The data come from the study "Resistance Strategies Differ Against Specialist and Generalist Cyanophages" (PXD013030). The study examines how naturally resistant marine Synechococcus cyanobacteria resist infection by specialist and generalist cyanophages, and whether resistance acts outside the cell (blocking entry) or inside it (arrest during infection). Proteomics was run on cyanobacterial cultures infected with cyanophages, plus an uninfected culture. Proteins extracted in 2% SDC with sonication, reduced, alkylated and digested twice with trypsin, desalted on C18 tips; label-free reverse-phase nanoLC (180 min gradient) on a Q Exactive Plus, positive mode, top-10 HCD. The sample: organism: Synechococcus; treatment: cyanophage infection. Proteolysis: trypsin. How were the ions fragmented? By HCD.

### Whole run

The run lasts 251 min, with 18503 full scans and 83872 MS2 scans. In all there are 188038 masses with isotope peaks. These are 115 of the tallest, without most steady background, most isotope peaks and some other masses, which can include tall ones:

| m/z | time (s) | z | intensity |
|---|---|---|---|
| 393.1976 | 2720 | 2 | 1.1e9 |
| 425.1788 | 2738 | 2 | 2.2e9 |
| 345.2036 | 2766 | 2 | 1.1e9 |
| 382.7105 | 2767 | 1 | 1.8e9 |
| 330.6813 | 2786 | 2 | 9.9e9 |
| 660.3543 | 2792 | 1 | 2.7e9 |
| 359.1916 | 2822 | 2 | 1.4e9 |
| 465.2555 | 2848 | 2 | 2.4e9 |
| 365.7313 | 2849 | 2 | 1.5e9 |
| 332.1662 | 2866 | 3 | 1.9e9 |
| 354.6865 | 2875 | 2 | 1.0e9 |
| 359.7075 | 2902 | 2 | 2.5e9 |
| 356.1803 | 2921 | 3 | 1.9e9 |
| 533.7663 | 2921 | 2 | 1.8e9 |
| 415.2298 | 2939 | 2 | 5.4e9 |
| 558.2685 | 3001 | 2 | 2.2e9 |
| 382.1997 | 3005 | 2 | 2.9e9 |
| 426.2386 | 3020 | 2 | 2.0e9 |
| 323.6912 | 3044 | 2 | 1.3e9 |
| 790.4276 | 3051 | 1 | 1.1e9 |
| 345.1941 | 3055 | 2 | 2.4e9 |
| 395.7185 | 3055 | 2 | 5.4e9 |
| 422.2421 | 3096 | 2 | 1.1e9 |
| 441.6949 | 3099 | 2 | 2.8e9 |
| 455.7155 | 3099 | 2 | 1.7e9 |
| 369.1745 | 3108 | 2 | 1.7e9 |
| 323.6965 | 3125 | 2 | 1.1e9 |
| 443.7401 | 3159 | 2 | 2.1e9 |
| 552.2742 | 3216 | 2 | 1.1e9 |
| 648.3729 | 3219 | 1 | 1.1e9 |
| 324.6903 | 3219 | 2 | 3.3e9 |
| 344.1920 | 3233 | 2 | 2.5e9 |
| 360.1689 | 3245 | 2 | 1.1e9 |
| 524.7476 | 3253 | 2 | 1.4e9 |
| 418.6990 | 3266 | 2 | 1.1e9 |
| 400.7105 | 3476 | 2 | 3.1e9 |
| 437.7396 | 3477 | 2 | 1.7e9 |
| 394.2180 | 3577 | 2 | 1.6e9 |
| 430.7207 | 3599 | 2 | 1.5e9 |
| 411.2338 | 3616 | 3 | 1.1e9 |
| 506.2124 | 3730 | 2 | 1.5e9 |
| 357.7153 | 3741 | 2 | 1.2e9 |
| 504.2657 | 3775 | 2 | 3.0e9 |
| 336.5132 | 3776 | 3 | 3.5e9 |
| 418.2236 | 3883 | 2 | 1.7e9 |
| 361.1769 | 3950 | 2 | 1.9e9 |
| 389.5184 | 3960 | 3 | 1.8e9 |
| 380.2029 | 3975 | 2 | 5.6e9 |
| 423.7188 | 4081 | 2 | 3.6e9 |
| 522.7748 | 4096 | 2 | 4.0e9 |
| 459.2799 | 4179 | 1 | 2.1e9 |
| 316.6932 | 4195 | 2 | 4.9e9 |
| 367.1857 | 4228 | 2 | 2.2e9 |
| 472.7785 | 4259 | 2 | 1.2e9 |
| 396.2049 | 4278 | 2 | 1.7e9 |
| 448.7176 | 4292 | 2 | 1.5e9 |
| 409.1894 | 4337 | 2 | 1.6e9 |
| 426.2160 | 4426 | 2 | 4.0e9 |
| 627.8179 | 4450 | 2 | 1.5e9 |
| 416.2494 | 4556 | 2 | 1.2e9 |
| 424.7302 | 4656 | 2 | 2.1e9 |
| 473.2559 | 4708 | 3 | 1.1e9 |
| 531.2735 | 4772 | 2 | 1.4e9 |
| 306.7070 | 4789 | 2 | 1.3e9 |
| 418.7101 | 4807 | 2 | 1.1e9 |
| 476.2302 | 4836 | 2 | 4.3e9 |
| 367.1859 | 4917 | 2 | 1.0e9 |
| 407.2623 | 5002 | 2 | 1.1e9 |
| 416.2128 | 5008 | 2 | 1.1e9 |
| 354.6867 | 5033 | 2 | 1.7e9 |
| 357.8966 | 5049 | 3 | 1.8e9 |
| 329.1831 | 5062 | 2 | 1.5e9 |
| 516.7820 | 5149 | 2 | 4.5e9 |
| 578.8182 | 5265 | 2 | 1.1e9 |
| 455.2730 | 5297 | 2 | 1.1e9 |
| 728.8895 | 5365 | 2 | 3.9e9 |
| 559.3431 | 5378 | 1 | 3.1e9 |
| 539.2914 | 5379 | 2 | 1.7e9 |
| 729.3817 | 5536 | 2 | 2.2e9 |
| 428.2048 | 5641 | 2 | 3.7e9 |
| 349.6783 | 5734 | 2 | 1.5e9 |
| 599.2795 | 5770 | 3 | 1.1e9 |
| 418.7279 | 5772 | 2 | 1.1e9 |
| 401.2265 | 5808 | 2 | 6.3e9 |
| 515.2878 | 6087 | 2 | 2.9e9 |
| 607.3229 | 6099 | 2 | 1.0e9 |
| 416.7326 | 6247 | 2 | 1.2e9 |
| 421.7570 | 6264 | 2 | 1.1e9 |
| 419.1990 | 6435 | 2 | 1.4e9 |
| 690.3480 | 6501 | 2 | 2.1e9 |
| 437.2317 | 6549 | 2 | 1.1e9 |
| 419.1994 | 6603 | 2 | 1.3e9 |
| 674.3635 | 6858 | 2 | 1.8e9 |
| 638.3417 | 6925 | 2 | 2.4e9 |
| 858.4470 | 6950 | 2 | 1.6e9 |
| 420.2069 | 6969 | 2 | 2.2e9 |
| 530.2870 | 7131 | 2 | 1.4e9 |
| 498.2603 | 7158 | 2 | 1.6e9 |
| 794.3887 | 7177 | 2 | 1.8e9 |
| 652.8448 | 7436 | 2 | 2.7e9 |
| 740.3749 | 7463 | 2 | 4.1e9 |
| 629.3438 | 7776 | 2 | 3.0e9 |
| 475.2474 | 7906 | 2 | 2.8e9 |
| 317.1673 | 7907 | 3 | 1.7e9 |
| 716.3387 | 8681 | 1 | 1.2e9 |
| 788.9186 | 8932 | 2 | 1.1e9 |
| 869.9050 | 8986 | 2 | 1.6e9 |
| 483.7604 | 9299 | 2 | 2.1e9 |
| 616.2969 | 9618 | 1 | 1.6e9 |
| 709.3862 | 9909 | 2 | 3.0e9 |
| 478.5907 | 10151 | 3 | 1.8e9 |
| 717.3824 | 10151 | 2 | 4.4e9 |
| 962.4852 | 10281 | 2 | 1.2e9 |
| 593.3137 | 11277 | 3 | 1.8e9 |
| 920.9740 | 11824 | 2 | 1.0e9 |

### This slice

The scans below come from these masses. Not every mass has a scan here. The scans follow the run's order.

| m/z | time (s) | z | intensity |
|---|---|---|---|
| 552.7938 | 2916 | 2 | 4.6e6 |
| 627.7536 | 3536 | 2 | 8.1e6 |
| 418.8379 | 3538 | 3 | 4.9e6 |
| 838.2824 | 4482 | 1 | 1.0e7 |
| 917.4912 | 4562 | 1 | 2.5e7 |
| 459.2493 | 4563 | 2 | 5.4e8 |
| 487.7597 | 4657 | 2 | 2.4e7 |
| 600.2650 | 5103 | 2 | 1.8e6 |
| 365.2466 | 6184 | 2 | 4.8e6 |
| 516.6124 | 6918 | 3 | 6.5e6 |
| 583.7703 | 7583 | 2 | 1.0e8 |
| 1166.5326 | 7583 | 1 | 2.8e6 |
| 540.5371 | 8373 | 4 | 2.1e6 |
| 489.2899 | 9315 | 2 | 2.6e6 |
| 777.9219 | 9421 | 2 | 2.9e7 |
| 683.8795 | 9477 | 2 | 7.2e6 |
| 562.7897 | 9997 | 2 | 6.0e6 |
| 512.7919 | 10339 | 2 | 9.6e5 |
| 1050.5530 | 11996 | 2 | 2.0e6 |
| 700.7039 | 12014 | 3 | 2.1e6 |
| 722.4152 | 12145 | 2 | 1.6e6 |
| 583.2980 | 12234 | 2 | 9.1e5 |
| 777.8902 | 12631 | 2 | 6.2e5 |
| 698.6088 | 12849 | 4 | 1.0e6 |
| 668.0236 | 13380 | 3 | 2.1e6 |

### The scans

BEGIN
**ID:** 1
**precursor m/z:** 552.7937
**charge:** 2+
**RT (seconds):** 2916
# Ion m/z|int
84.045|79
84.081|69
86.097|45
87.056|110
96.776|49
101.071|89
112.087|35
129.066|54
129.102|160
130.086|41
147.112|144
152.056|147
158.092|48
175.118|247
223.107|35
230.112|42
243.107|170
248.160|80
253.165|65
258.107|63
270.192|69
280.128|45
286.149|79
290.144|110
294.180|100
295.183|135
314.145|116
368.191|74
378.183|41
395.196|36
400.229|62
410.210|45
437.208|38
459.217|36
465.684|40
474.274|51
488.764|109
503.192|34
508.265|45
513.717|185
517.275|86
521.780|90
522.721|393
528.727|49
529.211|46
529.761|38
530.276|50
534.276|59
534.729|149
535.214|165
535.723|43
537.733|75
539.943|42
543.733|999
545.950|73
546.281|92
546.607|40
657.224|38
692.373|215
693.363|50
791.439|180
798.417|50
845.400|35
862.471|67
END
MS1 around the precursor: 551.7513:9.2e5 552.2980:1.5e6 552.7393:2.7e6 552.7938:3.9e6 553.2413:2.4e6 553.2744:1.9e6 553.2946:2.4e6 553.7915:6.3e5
Matched peaks: y1 147.112, y2 248.160, y5 692.373, y6 791.439, y7 862.471, y8(2+) 488.764, y9(2+) 517.275, b2 129.066, b3 243.107, b4 314.145, y1-H2O 129.102, y1-NH3 130.086, y9-H2O(2+) 508.265, a2 101.071, a4 286.149, immonium K-NH3 84.081, immonium N 87.056
Interpretation: AGNAVC(+57.02)K(+57.02)VTK
How sure: 75%
Alternative assignments: none close

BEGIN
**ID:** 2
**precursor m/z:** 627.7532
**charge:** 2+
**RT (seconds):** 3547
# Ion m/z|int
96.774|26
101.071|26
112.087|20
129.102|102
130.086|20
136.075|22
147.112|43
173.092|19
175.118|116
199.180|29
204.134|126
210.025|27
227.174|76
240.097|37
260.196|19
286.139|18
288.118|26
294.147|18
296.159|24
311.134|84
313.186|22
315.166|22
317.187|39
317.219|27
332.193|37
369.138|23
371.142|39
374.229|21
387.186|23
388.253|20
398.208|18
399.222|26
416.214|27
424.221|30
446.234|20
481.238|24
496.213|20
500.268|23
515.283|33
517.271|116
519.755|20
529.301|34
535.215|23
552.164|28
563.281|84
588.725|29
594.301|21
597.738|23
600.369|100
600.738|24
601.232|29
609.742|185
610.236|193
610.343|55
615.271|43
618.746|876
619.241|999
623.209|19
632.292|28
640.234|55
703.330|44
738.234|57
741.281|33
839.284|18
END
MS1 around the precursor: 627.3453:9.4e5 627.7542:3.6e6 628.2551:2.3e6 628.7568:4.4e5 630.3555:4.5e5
Matched peaks: y1 175.118, y4 446.234, y5 517.271, y6 632.292, y7 703.330, y11(2+) 535.215, b6 552.164, b7 623.209, b8 738.234, y6-NH3 615.271, y8-NH3 839.284, b3-NH3 240.097, b4-NH3 311.134, a1 101.071, p-H2O(2+) 618.746, p-NH3(2+) 619.241, immonium R-NH3 112.087
Interpretation: QGAAADADAEAAR + a calcium ion in place of two protons (+37.947 Da) (site open)
How sure: 90%
Alternative assignments: none close

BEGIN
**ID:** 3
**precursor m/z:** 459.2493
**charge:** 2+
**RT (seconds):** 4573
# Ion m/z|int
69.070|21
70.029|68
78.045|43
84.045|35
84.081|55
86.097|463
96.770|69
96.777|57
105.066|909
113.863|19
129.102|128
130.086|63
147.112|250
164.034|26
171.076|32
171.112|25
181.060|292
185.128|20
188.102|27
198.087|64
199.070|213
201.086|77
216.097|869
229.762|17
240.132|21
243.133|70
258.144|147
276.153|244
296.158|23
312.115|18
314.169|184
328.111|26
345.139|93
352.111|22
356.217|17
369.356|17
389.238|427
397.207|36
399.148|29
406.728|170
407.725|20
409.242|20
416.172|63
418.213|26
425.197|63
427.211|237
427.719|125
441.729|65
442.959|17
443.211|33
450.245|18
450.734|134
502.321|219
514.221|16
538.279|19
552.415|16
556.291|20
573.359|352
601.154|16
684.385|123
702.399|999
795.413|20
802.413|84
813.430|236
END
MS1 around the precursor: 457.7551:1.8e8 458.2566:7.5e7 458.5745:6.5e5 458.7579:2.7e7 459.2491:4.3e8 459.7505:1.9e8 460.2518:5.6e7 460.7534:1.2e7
Matched peaks: y1 147.112, y2 276.153, y3 389.238, y4 502.321, y5 573.359, y6 702.399, b2 216.097, b3 345.139, b4 416.172, y1-H2O 129.102, y1-NH3 130.086, y2-H2O 258.144, y6-H2O 684.385, y7-NH3 813.430, y7-H2O(2+) 406.728, b2-H2O 198.087, b2-NH3 199.070, b3-NH3 328.111, b4-NH3 399.148, a2 188.102, p-H2O(2+) 450.245, p-NH3(2+) 450.734, int AI 185.128, int EA 201.086, int LE 243.133, int EAI-H2O 296.158, int EAI 314.169, int ILE 356.217, immonium E-H2O 84.045, immonium K-NH3 84.081, immonium L/I 86.097
Interpretation: SQEAILEK
How sure: 99%
Alternative assignments: none close

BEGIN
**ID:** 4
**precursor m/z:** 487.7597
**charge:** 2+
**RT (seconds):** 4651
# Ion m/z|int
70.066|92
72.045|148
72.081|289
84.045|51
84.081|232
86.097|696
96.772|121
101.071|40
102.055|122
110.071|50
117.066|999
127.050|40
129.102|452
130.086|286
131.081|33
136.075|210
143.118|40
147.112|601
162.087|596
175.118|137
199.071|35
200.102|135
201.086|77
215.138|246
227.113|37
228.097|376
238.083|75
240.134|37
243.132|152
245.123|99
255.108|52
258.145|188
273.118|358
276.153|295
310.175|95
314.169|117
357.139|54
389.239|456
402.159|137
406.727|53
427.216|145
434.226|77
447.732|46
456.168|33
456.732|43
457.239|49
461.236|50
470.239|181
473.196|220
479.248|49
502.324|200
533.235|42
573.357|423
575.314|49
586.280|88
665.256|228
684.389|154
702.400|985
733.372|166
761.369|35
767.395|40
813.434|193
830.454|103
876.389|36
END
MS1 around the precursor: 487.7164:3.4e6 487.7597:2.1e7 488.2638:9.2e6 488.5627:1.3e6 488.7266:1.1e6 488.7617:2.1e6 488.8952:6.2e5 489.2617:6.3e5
Against scan 3, the neutral mass is about 57.02 Da heavier. Shared peaks include that scan's y1, y2, y3, y4, y5 and y6. Shifted by that mass: that scan's b2 to 273.118, b3 to 402.159, b4 to 473.196.
Matched peaks: y1 147.112, y2 276.153, y3 389.239, y4 502.324, y5 573.357, y6 702.400, y7 830.454, b2 273.118, b3 402.159, b4 473.196, b5 586.280, y1-H2O 129.102, y1-NH3 130.086, y2-H2O 258.145, y6-H2O 684.389, y7-NH3 813.434, y7-H2O(2+) 406.727, b2-H2O 255.108, b4-NH3 456.168, a1 117.066, a2 245.123, p-NH3(2+) 479.248, int EA 201.086, int LE-CO 215.138, int LE 243.132, int EAI 314.169, immonium E-H2O 84.045, immonium K-NH3 84.081, immonium L/I 86.097, immonium Q 101.071, immonium E 102.055
Interpretation: (+57.02)-SQEAILEK
How sure: 90%
Alternative assignments: none close

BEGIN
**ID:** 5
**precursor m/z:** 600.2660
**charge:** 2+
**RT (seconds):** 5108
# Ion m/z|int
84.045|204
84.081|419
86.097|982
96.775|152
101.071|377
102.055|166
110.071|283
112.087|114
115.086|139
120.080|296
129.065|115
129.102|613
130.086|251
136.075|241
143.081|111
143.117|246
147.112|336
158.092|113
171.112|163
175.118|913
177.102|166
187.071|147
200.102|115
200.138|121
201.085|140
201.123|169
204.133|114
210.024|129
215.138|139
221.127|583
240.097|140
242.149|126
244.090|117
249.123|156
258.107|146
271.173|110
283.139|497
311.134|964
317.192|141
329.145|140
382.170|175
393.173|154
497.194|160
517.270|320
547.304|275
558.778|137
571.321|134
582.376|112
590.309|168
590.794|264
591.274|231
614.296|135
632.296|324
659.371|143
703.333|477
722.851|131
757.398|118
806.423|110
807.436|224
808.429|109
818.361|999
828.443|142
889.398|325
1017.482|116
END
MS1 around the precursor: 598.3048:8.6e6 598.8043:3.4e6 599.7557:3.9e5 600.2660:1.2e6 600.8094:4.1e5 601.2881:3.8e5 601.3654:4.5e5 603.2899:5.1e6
Against scan 2, the neutral mass is about 54.97 Da lighter. The peaks in common include that scan's y1, y5, y6 and y7. Moved by the same mass: scan 2's b6 to 497.194.
Matched peaks: y1 175.118, y3 317.192, y5 517.270, y6 632.296, y7 703.333, y8 818.361, y9 889.398, b3 240.097, b4 311.134, b5 382.170, b6 497.194, y1-NH3 158.092, a1 84.045, a4 283.139, int GAA 200.102, int AAD 258.107, int AAAD 329.145, immonium Q 101.071, immonium E 102.055, immonium R-NH3 112.087
Interpretation: (-17.03)-QGAAADADAEAAR
How sure: 99%
Alternative assignments: none close

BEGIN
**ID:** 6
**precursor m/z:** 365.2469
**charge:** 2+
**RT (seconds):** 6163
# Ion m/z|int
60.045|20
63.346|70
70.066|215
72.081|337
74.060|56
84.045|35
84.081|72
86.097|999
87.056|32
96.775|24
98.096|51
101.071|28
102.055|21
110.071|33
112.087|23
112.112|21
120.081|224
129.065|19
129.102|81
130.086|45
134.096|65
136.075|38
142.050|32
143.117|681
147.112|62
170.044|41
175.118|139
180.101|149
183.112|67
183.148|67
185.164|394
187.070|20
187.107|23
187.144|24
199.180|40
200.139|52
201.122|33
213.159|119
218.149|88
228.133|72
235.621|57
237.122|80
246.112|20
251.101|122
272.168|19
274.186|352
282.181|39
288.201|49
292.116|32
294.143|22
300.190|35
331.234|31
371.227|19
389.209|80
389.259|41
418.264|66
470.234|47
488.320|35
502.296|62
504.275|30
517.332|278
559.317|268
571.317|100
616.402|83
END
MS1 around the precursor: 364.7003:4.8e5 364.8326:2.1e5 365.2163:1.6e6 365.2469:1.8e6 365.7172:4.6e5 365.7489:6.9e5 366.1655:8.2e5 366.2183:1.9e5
Matched peaks: y1 147.112, y2 218.149, y3 331.234, y4 418.264, y5 517.332, y6 616.402, b2 213.159, y1-H2O 129.102, y1-NH3 130.086, y2-H2O 200.139, y2-NH3 201.122, y6-NH3(2+) 300.190, a2 185.164, int VSIA 371.227, immonium S 60.045, immonium V 72.081, immonium K-NH3 84.081, immonium L/I 86.097
Interpretation: LVVSIAK
How sure: 99%
Alternative assignments: none close

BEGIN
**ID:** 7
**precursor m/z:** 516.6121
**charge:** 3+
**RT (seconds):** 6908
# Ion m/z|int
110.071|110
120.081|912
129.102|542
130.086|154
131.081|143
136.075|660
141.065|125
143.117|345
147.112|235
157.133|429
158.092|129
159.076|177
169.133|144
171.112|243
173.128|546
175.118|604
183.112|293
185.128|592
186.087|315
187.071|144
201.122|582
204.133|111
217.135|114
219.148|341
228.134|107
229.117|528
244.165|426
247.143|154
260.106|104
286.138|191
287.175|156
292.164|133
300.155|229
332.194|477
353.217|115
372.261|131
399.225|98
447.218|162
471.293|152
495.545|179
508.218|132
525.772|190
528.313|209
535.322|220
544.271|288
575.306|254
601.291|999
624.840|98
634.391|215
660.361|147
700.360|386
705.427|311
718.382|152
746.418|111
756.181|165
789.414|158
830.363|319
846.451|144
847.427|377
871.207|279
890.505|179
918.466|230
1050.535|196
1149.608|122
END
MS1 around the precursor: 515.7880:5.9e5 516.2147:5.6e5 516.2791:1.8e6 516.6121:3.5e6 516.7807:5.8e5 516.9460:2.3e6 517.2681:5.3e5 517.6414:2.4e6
Matched peaks: y1 147.112, y2 244.165, y3 372.261, y4 535.322, y5 634.391, y6 705.427, y6(2+) 353.217, y8 890.505, y9 1050.535, y9(2+) 525.772, y10 1149.608, y10(2+) 575.306, y11(2+) 624.840, y12(2+) 660.361, b2 229.117, b3 300.155, b4 399.225, y1-H2O 129.102, y1-NH3 130.086, a2 201.122, int DAV 286.138, immonium Y 136.075
Interpretation: LDAVVC(+57.02)NAAVYKPK
How sure: 99%
Alternative assignments: none close

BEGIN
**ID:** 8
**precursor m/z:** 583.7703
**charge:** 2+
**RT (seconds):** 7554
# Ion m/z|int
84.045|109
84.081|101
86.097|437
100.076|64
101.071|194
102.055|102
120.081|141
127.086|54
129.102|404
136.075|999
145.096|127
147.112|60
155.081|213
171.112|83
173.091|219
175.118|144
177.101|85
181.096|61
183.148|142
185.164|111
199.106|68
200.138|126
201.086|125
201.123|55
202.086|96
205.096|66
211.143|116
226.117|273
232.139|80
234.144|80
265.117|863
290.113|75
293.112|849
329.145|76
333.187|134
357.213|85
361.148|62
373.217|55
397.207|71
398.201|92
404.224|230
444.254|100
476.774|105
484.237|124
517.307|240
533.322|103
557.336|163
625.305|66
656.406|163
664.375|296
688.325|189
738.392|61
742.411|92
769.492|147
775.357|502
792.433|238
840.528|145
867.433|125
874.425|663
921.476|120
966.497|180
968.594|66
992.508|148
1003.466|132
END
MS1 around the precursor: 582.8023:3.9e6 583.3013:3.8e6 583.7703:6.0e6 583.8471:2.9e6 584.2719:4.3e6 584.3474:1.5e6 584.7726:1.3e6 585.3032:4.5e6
Matched peaks: y1 147.112, y2 234.144, y3 397.207, y4 484.237, y6 688.325, y7 775.357, y8 874.425, y9 1003.466, b2 293.112, y1-H2O 129.102, a2 265.117, immonium E-H2O 84.045, immonium K-NH3 84.081, immonium E 102.055, immonium F 120.081, immonium Y 136.075
Interpretation: YEVSGFSYSK
How sure: 99%
Alternative assignments: none close
Likely interfering peptide: ATAEQFLATGR [z=2] - b2 173.091, y1 175.118, y2 232.139, y3 333.187, y4 404.224, y5 517.307, y6 664.375, y7 792.433, y8 921.476, y9 992.508

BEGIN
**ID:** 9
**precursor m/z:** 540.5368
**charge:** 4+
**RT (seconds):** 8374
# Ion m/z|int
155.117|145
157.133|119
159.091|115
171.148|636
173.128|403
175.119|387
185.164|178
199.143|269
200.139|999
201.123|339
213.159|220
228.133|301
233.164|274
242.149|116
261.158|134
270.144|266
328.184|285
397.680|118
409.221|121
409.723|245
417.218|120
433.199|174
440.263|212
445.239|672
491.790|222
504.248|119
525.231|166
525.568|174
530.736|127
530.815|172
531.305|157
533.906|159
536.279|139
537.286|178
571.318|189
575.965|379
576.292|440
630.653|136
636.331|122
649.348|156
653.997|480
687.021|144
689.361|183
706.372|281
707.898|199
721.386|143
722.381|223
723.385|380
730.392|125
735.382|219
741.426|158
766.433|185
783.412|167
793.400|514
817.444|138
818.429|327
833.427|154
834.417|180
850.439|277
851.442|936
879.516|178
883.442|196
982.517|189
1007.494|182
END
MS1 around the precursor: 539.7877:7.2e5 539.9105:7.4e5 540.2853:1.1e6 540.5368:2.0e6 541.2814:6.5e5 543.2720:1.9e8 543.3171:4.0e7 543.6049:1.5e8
Matched peaks: y5 445.239, y7 689.361, y9 883.442, y10 982.517, y15(2+) 730.392, y17(3+) 575.965, y19(3+) 653.997, y20(3+) 687.021, b2 199.143, b14(2+) 735.382, y15-H2O(2+) 721.386, a2 171.148
Interpretation: VVAYHEVGHAIVGHLMPGGSK selected as M+1
How sure: 90%
Alternative assignments: none close

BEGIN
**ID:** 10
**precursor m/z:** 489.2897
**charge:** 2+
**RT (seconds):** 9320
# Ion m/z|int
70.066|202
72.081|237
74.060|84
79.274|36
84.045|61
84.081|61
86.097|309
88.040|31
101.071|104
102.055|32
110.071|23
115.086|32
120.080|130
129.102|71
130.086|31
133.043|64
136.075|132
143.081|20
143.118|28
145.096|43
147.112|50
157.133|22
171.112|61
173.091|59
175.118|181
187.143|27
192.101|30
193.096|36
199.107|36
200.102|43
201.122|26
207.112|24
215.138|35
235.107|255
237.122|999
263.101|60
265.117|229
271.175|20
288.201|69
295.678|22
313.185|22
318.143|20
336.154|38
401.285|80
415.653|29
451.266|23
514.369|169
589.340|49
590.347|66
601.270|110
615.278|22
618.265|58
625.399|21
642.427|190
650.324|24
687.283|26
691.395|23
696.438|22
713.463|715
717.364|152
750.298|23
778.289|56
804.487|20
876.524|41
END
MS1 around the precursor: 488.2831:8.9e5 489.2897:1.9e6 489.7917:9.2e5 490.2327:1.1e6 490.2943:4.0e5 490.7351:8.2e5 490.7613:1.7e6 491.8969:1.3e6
Matched peaks: y1 175.118, y2 288.201, y3 401.285, y4 514.369, y5 642.427, y6 713.463, y7 876.524, b2 265.117, b3 336.154, y2-NH3 271.175, y5-NH3 625.399, y6-NH3 696.438, b3-H2O 318.143, a1 74.060, a2 237.122, int AQ 200.102, int YA-CO 207.112, int YA 235.107, int AQL 313.185, immonium Q-NH3 84.045, immonium L/I 86.097, immonium Q 101.071, immonium Y 136.075
Interpretation: TYAQLLLR
How sure: 99%
Alternative assignments: none close

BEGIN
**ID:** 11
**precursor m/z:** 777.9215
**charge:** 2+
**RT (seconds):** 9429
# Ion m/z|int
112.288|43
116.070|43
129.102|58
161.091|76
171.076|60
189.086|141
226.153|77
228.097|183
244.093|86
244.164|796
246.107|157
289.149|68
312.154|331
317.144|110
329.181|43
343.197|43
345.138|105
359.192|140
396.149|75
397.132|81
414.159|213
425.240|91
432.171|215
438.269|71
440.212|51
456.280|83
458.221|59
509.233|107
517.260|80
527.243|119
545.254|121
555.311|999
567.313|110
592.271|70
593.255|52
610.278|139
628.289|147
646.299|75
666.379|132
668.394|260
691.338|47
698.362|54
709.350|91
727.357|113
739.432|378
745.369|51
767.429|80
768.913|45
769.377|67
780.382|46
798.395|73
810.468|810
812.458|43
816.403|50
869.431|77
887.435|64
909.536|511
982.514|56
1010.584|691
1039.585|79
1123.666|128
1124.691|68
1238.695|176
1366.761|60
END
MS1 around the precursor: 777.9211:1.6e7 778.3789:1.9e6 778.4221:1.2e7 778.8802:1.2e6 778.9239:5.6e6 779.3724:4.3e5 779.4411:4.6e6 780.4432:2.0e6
Matched peaks: y2 244.164, y3 359.192, y5 555.311, y6 668.394, y7 739.432, y8 810.468, y9 909.536, y10 1010.584, y11 1123.666, y12 1238.695, y14 1366.761, b2 189.086, b3 246.107, b4 317.144, b5 432.171, b6 545.254, b7 646.299, b8 745.369, b9 816.403, b10 887.435, y1-H2O 129.102, y2-H2O 226.153, b2-H2O 171.076, b3-H2O 228.097, b5-H2O 414.159, b6-H2O 527.243, b7-H2O 628.289, b8-H2O 727.357, b9-H2O 798.395, b10-H2O 869.431, b11-H2O 982.514, a2 161.091, a4 289.149, a6 517.260, p-H2O(2+) 768.913, int GAD 244.093, int PVD 312.154, int TVAA 343.197, int TGAD 345.138, int LPVD 425.240
Interpretation: STGADLTVAALPVDPK
How sure: 99%
Alternative assignments: none close

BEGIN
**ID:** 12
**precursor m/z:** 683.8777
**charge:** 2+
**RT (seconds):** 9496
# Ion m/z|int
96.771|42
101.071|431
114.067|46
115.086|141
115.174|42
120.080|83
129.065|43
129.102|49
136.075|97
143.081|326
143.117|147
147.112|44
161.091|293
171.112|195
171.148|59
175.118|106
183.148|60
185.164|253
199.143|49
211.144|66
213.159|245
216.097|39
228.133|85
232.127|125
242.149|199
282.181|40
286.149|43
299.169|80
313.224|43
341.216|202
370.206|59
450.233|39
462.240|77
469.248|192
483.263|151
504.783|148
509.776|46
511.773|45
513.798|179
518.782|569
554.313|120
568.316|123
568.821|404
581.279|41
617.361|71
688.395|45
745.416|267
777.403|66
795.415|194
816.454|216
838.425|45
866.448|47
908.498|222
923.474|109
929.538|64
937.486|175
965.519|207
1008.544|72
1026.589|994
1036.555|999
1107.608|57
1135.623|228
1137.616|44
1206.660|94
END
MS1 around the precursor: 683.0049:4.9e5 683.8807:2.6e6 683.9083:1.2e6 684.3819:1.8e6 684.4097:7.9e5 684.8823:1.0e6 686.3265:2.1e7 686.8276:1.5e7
Matched peaks: y2 161.091, y3 232.127, b2 199.143, b5 581.279, b7 795.415, b8 908.498, b9 965.519, b9(2+) 483.263, b10 1036.555, b10(2+) 518.782, b11 1135.623, b11(2+) 568.316, b12 1206.660, y2-H2O 143.081, b7-H2O 777.403, b10-H2O(2+) 509.776, a2 171.148, int GAV 228.133, int IGA 242.149, int GAVA 299.169
Interpretation: VVMNHTIIGAVAAA
How sure: 99%
Alternative assignments: none close
Likely interfering peptide: VLQPLAGATLVER [z=2] - y1 175.118, b2 213.159, b3 341.216, y5 617.361, y6 688.395, y7 745.416, y8 816.454, y9 929.538, y10 1026.589

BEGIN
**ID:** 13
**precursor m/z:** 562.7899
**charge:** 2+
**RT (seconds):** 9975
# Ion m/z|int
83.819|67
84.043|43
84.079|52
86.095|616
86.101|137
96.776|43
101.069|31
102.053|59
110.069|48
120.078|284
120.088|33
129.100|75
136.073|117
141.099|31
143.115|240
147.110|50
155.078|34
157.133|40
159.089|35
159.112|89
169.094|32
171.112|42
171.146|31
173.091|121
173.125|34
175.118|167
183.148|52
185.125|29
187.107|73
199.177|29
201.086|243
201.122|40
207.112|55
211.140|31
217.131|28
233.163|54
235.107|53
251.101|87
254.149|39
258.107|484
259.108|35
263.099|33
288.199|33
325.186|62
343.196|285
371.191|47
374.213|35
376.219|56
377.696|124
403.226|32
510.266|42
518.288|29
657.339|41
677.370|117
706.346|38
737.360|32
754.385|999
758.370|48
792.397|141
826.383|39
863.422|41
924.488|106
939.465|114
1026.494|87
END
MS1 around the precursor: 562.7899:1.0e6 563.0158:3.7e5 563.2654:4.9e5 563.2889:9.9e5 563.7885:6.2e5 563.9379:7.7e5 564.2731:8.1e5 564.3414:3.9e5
Matched peaks: y1 175.118, y4 510.266, y5 657.339, y6 754.385, y6(2+) 377.696, y8 924.488, b2 201.086, b3 258.107, b4 371.191, y6-NH3 737.360, a2 173.091, a4 343.196, int GI 171.112, int SF-CO 207.112, int SF 235.107, immonium E-H2O 84.043, immonium L/I 86.095, immonium E 102.053, immonium F 120.078
Interpretation: AEGIPFTSFR
How sure: 99%
Alternative assignments: none close

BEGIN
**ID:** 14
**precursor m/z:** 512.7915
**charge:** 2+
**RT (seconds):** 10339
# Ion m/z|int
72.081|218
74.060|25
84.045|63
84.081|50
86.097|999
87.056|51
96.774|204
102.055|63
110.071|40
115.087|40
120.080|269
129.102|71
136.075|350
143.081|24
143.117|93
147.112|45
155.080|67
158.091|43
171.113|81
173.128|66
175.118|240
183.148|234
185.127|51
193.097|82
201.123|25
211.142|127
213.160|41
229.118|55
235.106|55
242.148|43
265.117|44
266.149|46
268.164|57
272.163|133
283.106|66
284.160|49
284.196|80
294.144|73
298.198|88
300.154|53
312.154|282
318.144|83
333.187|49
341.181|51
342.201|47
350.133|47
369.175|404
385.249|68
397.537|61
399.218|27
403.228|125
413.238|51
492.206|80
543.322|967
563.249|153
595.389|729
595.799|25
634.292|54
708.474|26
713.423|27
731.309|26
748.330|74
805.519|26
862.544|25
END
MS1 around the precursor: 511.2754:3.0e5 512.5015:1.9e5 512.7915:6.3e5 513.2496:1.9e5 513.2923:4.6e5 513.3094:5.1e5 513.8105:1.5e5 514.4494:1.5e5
Matched peaks: y1 175.118, y3 333.187, y5 543.322, y5(2+) 272.163, y7 713.423, b3 312.154, b4 369.175, y1-NH3 158.091, b3-H2O 294.144, a1 84.045, a3 284.160, a4 341.181, int LG-CO 143.117, int LG 171.113, int SL-CO 173.128, int LP-CO 183.148, int SL 201.123, int LP 211.142, int GLP 268.164, int LGL 284.196, immonium T 74.060, immonium L/I 86.097
Interpretation: (-17.03)-QSLGLPLTGR
How sure: 95%
Alternative assignments: none close
Likely interfering peptide: YGPLPLPLR [z=2] - b3 318.144, y5 595.389, y6 708.474, y8 862.544

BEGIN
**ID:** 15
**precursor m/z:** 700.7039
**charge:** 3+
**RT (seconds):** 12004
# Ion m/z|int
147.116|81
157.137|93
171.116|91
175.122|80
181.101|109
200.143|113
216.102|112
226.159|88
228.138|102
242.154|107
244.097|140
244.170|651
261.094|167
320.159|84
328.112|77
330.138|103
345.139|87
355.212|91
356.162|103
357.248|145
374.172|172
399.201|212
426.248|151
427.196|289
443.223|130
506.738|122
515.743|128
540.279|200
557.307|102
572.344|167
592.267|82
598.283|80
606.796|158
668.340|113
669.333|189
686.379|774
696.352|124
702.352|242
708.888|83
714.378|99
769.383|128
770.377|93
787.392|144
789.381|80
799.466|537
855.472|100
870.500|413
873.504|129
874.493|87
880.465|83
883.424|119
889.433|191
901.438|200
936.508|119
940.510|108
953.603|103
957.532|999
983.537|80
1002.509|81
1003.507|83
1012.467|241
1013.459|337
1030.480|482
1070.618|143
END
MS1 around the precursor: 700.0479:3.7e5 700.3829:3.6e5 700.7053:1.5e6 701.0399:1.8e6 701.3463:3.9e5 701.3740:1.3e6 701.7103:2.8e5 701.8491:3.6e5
Matched peaks: y3 357.248, y5 572.344, y6 686.379, y7 799.466, y8 870.500, y9 957.532, y10 1070.618, b5 557.307, b7 787.392, b8 901.438, b9 1030.480, y9-NH3 940.510, b4-NH3 427.196, b5-NH3 540.279, b6-H2O 668.340, b7-H2O 769.383, b7-NH3 770.377, b8-H2O 883.424, b9-H2O 1012.467, b9-NH3 1013.459, int NSQ 330.138, int ETN 345.139, int INSQ 443.223
Interpretation: QPAFLETNELSAINSQLPK
How sure: 99%
Alternative assignments: none close

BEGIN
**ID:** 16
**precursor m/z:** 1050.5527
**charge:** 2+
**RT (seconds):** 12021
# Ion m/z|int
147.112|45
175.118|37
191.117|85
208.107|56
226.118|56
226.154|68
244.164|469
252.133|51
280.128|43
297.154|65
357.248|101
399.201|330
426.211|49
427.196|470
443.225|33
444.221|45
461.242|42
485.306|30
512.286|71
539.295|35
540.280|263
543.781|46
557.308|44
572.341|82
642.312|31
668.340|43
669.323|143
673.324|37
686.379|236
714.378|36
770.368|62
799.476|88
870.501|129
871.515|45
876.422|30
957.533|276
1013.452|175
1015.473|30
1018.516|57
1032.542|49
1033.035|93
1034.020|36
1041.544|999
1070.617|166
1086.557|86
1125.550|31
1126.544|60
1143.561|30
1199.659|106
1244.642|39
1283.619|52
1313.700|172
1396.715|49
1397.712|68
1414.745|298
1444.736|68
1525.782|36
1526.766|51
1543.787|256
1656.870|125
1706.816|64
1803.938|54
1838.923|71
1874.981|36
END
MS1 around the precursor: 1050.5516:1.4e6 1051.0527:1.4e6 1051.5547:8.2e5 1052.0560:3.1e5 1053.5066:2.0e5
The same neutral mass as scan 15, in a different charge state and at about the same time. The peaks in common include scan 15's b5, y3, y5, y6, y8, y9 and y10.
Matched peaks: y1 147.112, y2 244.164, y3 357.248, y4 485.306, y5 572.341, y6 686.379, y8 870.501, y9 957.533, y10 1070.617, y11 1199.659, y12 1313.700, y14 1543.787, y15 1656.870, y16 1803.938, y17 1874.981, b2 226.118, b3 297.154, b4 444.221, b5 557.308, b10 1143.561, y2-H2O 226.154, y14-H2O 1525.782, y14-NH3 1526.766, b2-H2O 208.107, b3-NH3 280.128, b4-H2O 426.211, b4-NH3 427.196, b5-H2O 539.295, b5-NH3 540.280, b6-H2O 668.340, b6-NH3 669.323, b7-NH3 770.368, b9-NH3 1013.452, b10-H2O 1125.550, b10-NH3 1126.544, b12-H2O 1283.619, b13-H2O 1396.715, b17-H2O 1838.923, p-H2O(2+) 1041.544, int INSQ 443.225, b13-H2O M+1 1397.712
Interpretation: QPAFLETNELSAINSQLPK
How sure: 99%
Alternative assignments: none close

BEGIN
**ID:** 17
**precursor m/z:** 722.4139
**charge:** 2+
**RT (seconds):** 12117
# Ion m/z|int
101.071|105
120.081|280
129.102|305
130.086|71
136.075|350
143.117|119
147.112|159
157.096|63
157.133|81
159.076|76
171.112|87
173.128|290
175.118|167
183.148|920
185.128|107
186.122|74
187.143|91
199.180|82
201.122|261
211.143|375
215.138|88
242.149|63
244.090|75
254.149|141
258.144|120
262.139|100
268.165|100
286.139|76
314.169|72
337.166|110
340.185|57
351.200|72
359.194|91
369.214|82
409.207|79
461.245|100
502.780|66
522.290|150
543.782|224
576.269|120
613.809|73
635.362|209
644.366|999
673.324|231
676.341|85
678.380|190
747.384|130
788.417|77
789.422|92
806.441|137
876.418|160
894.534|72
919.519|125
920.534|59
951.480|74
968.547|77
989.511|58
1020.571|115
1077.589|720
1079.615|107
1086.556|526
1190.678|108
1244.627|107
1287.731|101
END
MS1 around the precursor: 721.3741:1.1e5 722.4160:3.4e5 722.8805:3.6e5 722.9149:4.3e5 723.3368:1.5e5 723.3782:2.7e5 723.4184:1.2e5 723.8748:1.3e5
Matched peaks: y1 147.112, y2 262.139, y3 409.207, y4 522.290, y6 678.380, y7 806.441, y8 919.519, y9 1020.571, y10 1077.589, y11 1190.678, y12 1287.731, y12(2+) 644.366, b2 157.096, b3 254.149, y1-NH3 130.086, y12-H2O(2+) 635.362, a2 129.102, int PIG 268.165, int PIGT 369.214, immonium Q 101.071, immonium F 120.081
Interpretation: GVPIGTIQGVLFDK
How sure: 99%
Alternative assignments: none close
Likely interfering peptide: SLGTPLEAMAEAVR [z=2] - y1 175.118, b2 201.122, b3 258.144, b4 359.194, y6 676.341, y7 747.384, y8 876.418, y9 989.511, y10 1086.556, y12 1244.627

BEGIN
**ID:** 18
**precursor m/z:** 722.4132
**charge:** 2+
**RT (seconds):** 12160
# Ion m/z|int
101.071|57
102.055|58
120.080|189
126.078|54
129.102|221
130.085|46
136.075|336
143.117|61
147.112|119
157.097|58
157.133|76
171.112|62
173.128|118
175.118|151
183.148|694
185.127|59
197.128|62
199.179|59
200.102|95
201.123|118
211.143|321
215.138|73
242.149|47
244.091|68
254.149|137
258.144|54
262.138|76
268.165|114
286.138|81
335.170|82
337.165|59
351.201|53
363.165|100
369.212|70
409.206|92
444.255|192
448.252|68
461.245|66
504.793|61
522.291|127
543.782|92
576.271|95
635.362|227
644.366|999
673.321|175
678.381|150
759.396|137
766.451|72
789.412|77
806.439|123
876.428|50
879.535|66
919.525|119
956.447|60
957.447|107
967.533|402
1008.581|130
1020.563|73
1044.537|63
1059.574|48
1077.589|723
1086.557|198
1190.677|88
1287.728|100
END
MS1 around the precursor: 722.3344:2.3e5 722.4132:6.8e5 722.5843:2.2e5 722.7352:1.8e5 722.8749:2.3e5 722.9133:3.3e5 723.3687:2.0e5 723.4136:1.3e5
The same precursor as scan 17. The peaks in common include scan 17's y6, y7, y8, y9, y10, y11, y12 and y12(2+).
Matched peaks: y1 147.112, y2 262.138, y3 409.206, y4 522.291, y6 678.381, y7 806.439, y8 919.525, y9 1020.563, y10 1077.589, y11 1190.677, y12 1287.728, y12(2+) 644.366, b2 157.097, b3 254.149, b8 766.451, y1-NH3 130.085, y7-NH3 789.412, y10-H2O 1059.574, y12-H2O(2+) 635.362, a2 129.102, int IG-CO 143.117, int IG 171.112, int PI-CO 183.148, int VP 197.128, int PI 211.143, int TI 215.138, int IQ 242.149, int PIG 268.165, int PIGT 369.212, immonium Q 101.071, immonium F 120.080
Interpretation: GVPIGTIQGVLFDK
How sure: 99%
Alternative assignments: none close

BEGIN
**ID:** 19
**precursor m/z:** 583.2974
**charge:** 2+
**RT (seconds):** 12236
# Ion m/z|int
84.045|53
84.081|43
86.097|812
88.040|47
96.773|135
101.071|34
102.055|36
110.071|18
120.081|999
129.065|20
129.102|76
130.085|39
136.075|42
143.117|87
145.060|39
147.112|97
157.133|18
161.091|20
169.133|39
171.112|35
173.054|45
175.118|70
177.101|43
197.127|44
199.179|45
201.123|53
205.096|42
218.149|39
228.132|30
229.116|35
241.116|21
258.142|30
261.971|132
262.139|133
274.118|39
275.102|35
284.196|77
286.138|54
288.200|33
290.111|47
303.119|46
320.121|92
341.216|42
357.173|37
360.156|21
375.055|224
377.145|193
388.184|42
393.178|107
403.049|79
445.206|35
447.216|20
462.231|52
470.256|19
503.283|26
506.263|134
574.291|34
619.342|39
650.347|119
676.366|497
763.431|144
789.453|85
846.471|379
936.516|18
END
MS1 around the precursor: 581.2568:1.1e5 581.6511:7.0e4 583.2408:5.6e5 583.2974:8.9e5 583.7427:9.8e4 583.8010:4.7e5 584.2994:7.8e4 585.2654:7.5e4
Matched peaks: y1 147.112, y2 262.139, y3 393.178, y4 506.263, y5 619.342, y6 676.366, y7 789.453, y8 846.471, b2 173.054, b3 320.121, b4 377.145, y1-H2O 129.102, y1-NH3 130.085, a1 88.040, a2 145.060, p-H2O(2+) 574.291, int GI-CO 143.117, int GI 171.112, int GF-CO 177.101, int GF 205.096, int GIG 228.132, int IGI 284.196, int GIGI 341.216, int LMD 360.156, immonium K-NH3 84.081, immonium L/I 86.097, immonium F 120.081
Interpretation: N(+0.98)GFGIGILMDK
How sure: 99%
Alternative assignments: none close

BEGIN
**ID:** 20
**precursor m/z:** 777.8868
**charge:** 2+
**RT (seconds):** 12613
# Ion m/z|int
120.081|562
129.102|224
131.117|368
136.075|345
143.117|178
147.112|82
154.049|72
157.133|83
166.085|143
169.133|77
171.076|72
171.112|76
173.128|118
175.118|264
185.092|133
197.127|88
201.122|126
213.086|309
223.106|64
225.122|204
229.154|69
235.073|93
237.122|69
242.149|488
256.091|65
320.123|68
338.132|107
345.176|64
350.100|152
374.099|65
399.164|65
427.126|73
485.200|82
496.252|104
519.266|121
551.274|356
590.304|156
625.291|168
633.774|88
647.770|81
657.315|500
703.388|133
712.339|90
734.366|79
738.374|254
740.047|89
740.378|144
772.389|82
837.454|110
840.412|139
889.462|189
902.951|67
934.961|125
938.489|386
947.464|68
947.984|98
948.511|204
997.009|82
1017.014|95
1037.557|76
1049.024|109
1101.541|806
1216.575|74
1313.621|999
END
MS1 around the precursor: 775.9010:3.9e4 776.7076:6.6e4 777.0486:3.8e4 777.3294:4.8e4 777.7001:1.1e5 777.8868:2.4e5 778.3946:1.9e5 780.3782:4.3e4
Matched peaks: y1 175.118, y4 519.266, y5 590.304, y6 703.388, y7 889.462, y9 1101.541, y10 1216.575, y11 1313.621, y11(2+) 657.315, b2 242.149, b5 551.274, y12-H2O(2+) 712.339, b2-NH3 225.122, b8-H2O 947.464, int PD-CO 185.092, int PD 213.086, int PDW 399.164
Interpretation: LQPDPDWLAWASR
How sure: 99%
Alternative assignments: none close

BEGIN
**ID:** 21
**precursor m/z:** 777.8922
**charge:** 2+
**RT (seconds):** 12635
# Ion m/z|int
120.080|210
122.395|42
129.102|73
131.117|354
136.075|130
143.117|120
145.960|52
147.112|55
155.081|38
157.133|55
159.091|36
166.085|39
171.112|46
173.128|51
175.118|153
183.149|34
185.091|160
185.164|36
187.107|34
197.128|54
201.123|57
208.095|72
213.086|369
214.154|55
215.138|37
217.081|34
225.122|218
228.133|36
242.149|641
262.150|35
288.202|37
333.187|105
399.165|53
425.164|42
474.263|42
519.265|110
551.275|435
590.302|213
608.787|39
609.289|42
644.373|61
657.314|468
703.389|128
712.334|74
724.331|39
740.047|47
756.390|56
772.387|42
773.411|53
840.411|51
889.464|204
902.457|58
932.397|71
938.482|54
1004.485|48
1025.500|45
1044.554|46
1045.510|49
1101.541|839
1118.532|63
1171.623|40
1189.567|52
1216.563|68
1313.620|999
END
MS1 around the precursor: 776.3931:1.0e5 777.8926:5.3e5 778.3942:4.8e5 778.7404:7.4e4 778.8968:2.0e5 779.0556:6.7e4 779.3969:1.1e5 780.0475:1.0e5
Same precursor as scan 20 and at about the same time. The peaks in common include that scan's y4, y5, y6, y7, y9, y10, y11 and y11(2+).
Matched peaks: y1 175.118, y2 262.150, y3 333.187, y4 519.265, y5 590.302, y6 703.389, y7 889.464, y8 1004.485, y9 1101.541, y10 1216.563, y10(2+) 608.787, y11 1313.620, y11(2+) 657.314, b2 242.149, b5 551.275, y12-H2O(2+) 712.334, b2-NH3 225.122, a2 214.154, int PD-CO 185.091, int PD 213.086, int PDW 399.165, int PDPD 425.164, int PDPDWL 724.331, immonium W 159.091, y10(2+) M+1 609.289
Interpretation: LQPDPDWLAWASR
How sure: 90%
Alternative assignments: none close

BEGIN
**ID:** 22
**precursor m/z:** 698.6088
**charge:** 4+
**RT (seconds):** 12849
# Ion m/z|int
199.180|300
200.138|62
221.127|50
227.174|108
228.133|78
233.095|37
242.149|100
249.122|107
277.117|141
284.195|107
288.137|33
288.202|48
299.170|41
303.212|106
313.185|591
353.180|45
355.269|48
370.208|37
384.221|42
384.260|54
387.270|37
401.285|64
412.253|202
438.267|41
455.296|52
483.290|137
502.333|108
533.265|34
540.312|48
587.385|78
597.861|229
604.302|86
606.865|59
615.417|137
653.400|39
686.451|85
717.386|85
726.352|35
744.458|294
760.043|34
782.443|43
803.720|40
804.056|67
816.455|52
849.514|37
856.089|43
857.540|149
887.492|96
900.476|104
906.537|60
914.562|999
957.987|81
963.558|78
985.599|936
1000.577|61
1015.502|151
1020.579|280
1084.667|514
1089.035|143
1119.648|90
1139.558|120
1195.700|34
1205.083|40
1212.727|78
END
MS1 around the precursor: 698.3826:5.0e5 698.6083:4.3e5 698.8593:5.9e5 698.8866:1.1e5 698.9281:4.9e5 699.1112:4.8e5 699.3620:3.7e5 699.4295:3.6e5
Matched peaks: y2 303.212, y4 533.265, y5 604.302, y6 717.386, y7 816.455, y8 887.492, y9 1000.577, y17(2+) 900.476, y18(2+) 957.987, y19(2+) 1015.502, y20(2+) 1089.035, y20(3+) 726.352, y21(2+) 1139.558, y21(3+) 760.043, y22(2+) 1205.083, y22(3+) 803.720, b2 227.174, b3 284.195, a2 199.180, int GVM 288.137, y22(3+) M+1 804.056
Interpretation: IIGVMTFDDGGEVDDKVIAVLADDKR
How sure: 99%
Alternative assignments: none close
Likely interfering peptide: ALQVAGLEITLIR [z=2] - y2 288.202, b3 313.185, y3 401.285, b4 412.253, b5 483.290, y4 502.333, b6 540.312, y5 615.417, b7 653.400, y6 744.458, y7 857.540, y8 914.562, y9 985.599, y10 1084.667, y11 1212.727

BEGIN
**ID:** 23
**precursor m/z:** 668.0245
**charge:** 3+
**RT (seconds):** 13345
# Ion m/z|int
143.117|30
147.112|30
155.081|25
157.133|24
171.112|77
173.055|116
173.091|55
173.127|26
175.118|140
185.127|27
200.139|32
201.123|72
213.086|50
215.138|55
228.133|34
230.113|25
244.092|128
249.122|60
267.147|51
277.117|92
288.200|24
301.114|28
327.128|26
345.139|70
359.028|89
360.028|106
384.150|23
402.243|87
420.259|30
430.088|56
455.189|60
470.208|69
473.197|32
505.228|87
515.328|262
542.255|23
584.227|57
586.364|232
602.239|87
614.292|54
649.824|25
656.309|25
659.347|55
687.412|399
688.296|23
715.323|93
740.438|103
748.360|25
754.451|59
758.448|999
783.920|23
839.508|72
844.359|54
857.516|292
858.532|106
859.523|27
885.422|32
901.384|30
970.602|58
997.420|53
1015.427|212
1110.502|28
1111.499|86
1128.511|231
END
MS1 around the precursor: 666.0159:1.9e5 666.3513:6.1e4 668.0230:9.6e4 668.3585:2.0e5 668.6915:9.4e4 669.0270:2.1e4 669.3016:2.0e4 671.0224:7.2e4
Matched peaks: nothing assigned
Interpretation: unidentified

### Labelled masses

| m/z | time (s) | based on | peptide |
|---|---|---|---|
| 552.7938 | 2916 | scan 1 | AGNAVC(+57.02)K(+57.02)VTK (uncertain) |
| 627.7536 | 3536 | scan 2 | QGAAADADAEAAR and a calcium ion in place of two protons (+37.947 Da), position not fixed by the fragments |
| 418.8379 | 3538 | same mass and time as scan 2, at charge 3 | QGAAADADAEAAR and a calcium ion in place of two protons (+37.947 Da), position not fixed by the fragments |
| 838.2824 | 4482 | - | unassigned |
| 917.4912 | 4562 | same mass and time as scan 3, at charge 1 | SQEAILEK |
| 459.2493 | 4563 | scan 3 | SQEAILEK |
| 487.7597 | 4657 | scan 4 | (+57.02)-SQEAILEK |
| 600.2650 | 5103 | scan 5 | (-17.03)-QGAAADADAEAAR |
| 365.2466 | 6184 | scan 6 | LVVSIAK |
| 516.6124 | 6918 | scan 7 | LDAVVC(+57.02)NAAVYKPK |
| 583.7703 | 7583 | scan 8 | YEVSGFSYSK |
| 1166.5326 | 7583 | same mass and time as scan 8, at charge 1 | YEVSGFSYSK |
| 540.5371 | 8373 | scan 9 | VVAYHEVGHAIVGHLMPGGSK selected as M+1 |
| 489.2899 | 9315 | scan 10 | TYAQLLLR |
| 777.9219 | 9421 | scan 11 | STGADLTVAALPVDPK |
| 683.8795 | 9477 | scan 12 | VVMNHTIIGAVAAA |
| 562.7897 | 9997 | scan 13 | AEGIPFTSFR |
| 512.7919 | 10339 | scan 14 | (-17.03)-QSLGLPLTGR |
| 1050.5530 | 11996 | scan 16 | QPAFLETNELSAINSQLPK |
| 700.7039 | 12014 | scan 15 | QPAFLETNELSAINSQLPK |
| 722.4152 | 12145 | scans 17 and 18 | GVPIGTIQGVLFDK |
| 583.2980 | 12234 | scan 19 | N(+0.98)GFGIGILMDK |
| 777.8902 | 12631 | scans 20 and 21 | LQPDPDWLAWASR |
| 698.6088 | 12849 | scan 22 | IIGVMTFDDGGEVDDKVIAVLADDKR |
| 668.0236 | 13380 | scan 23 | unassigned |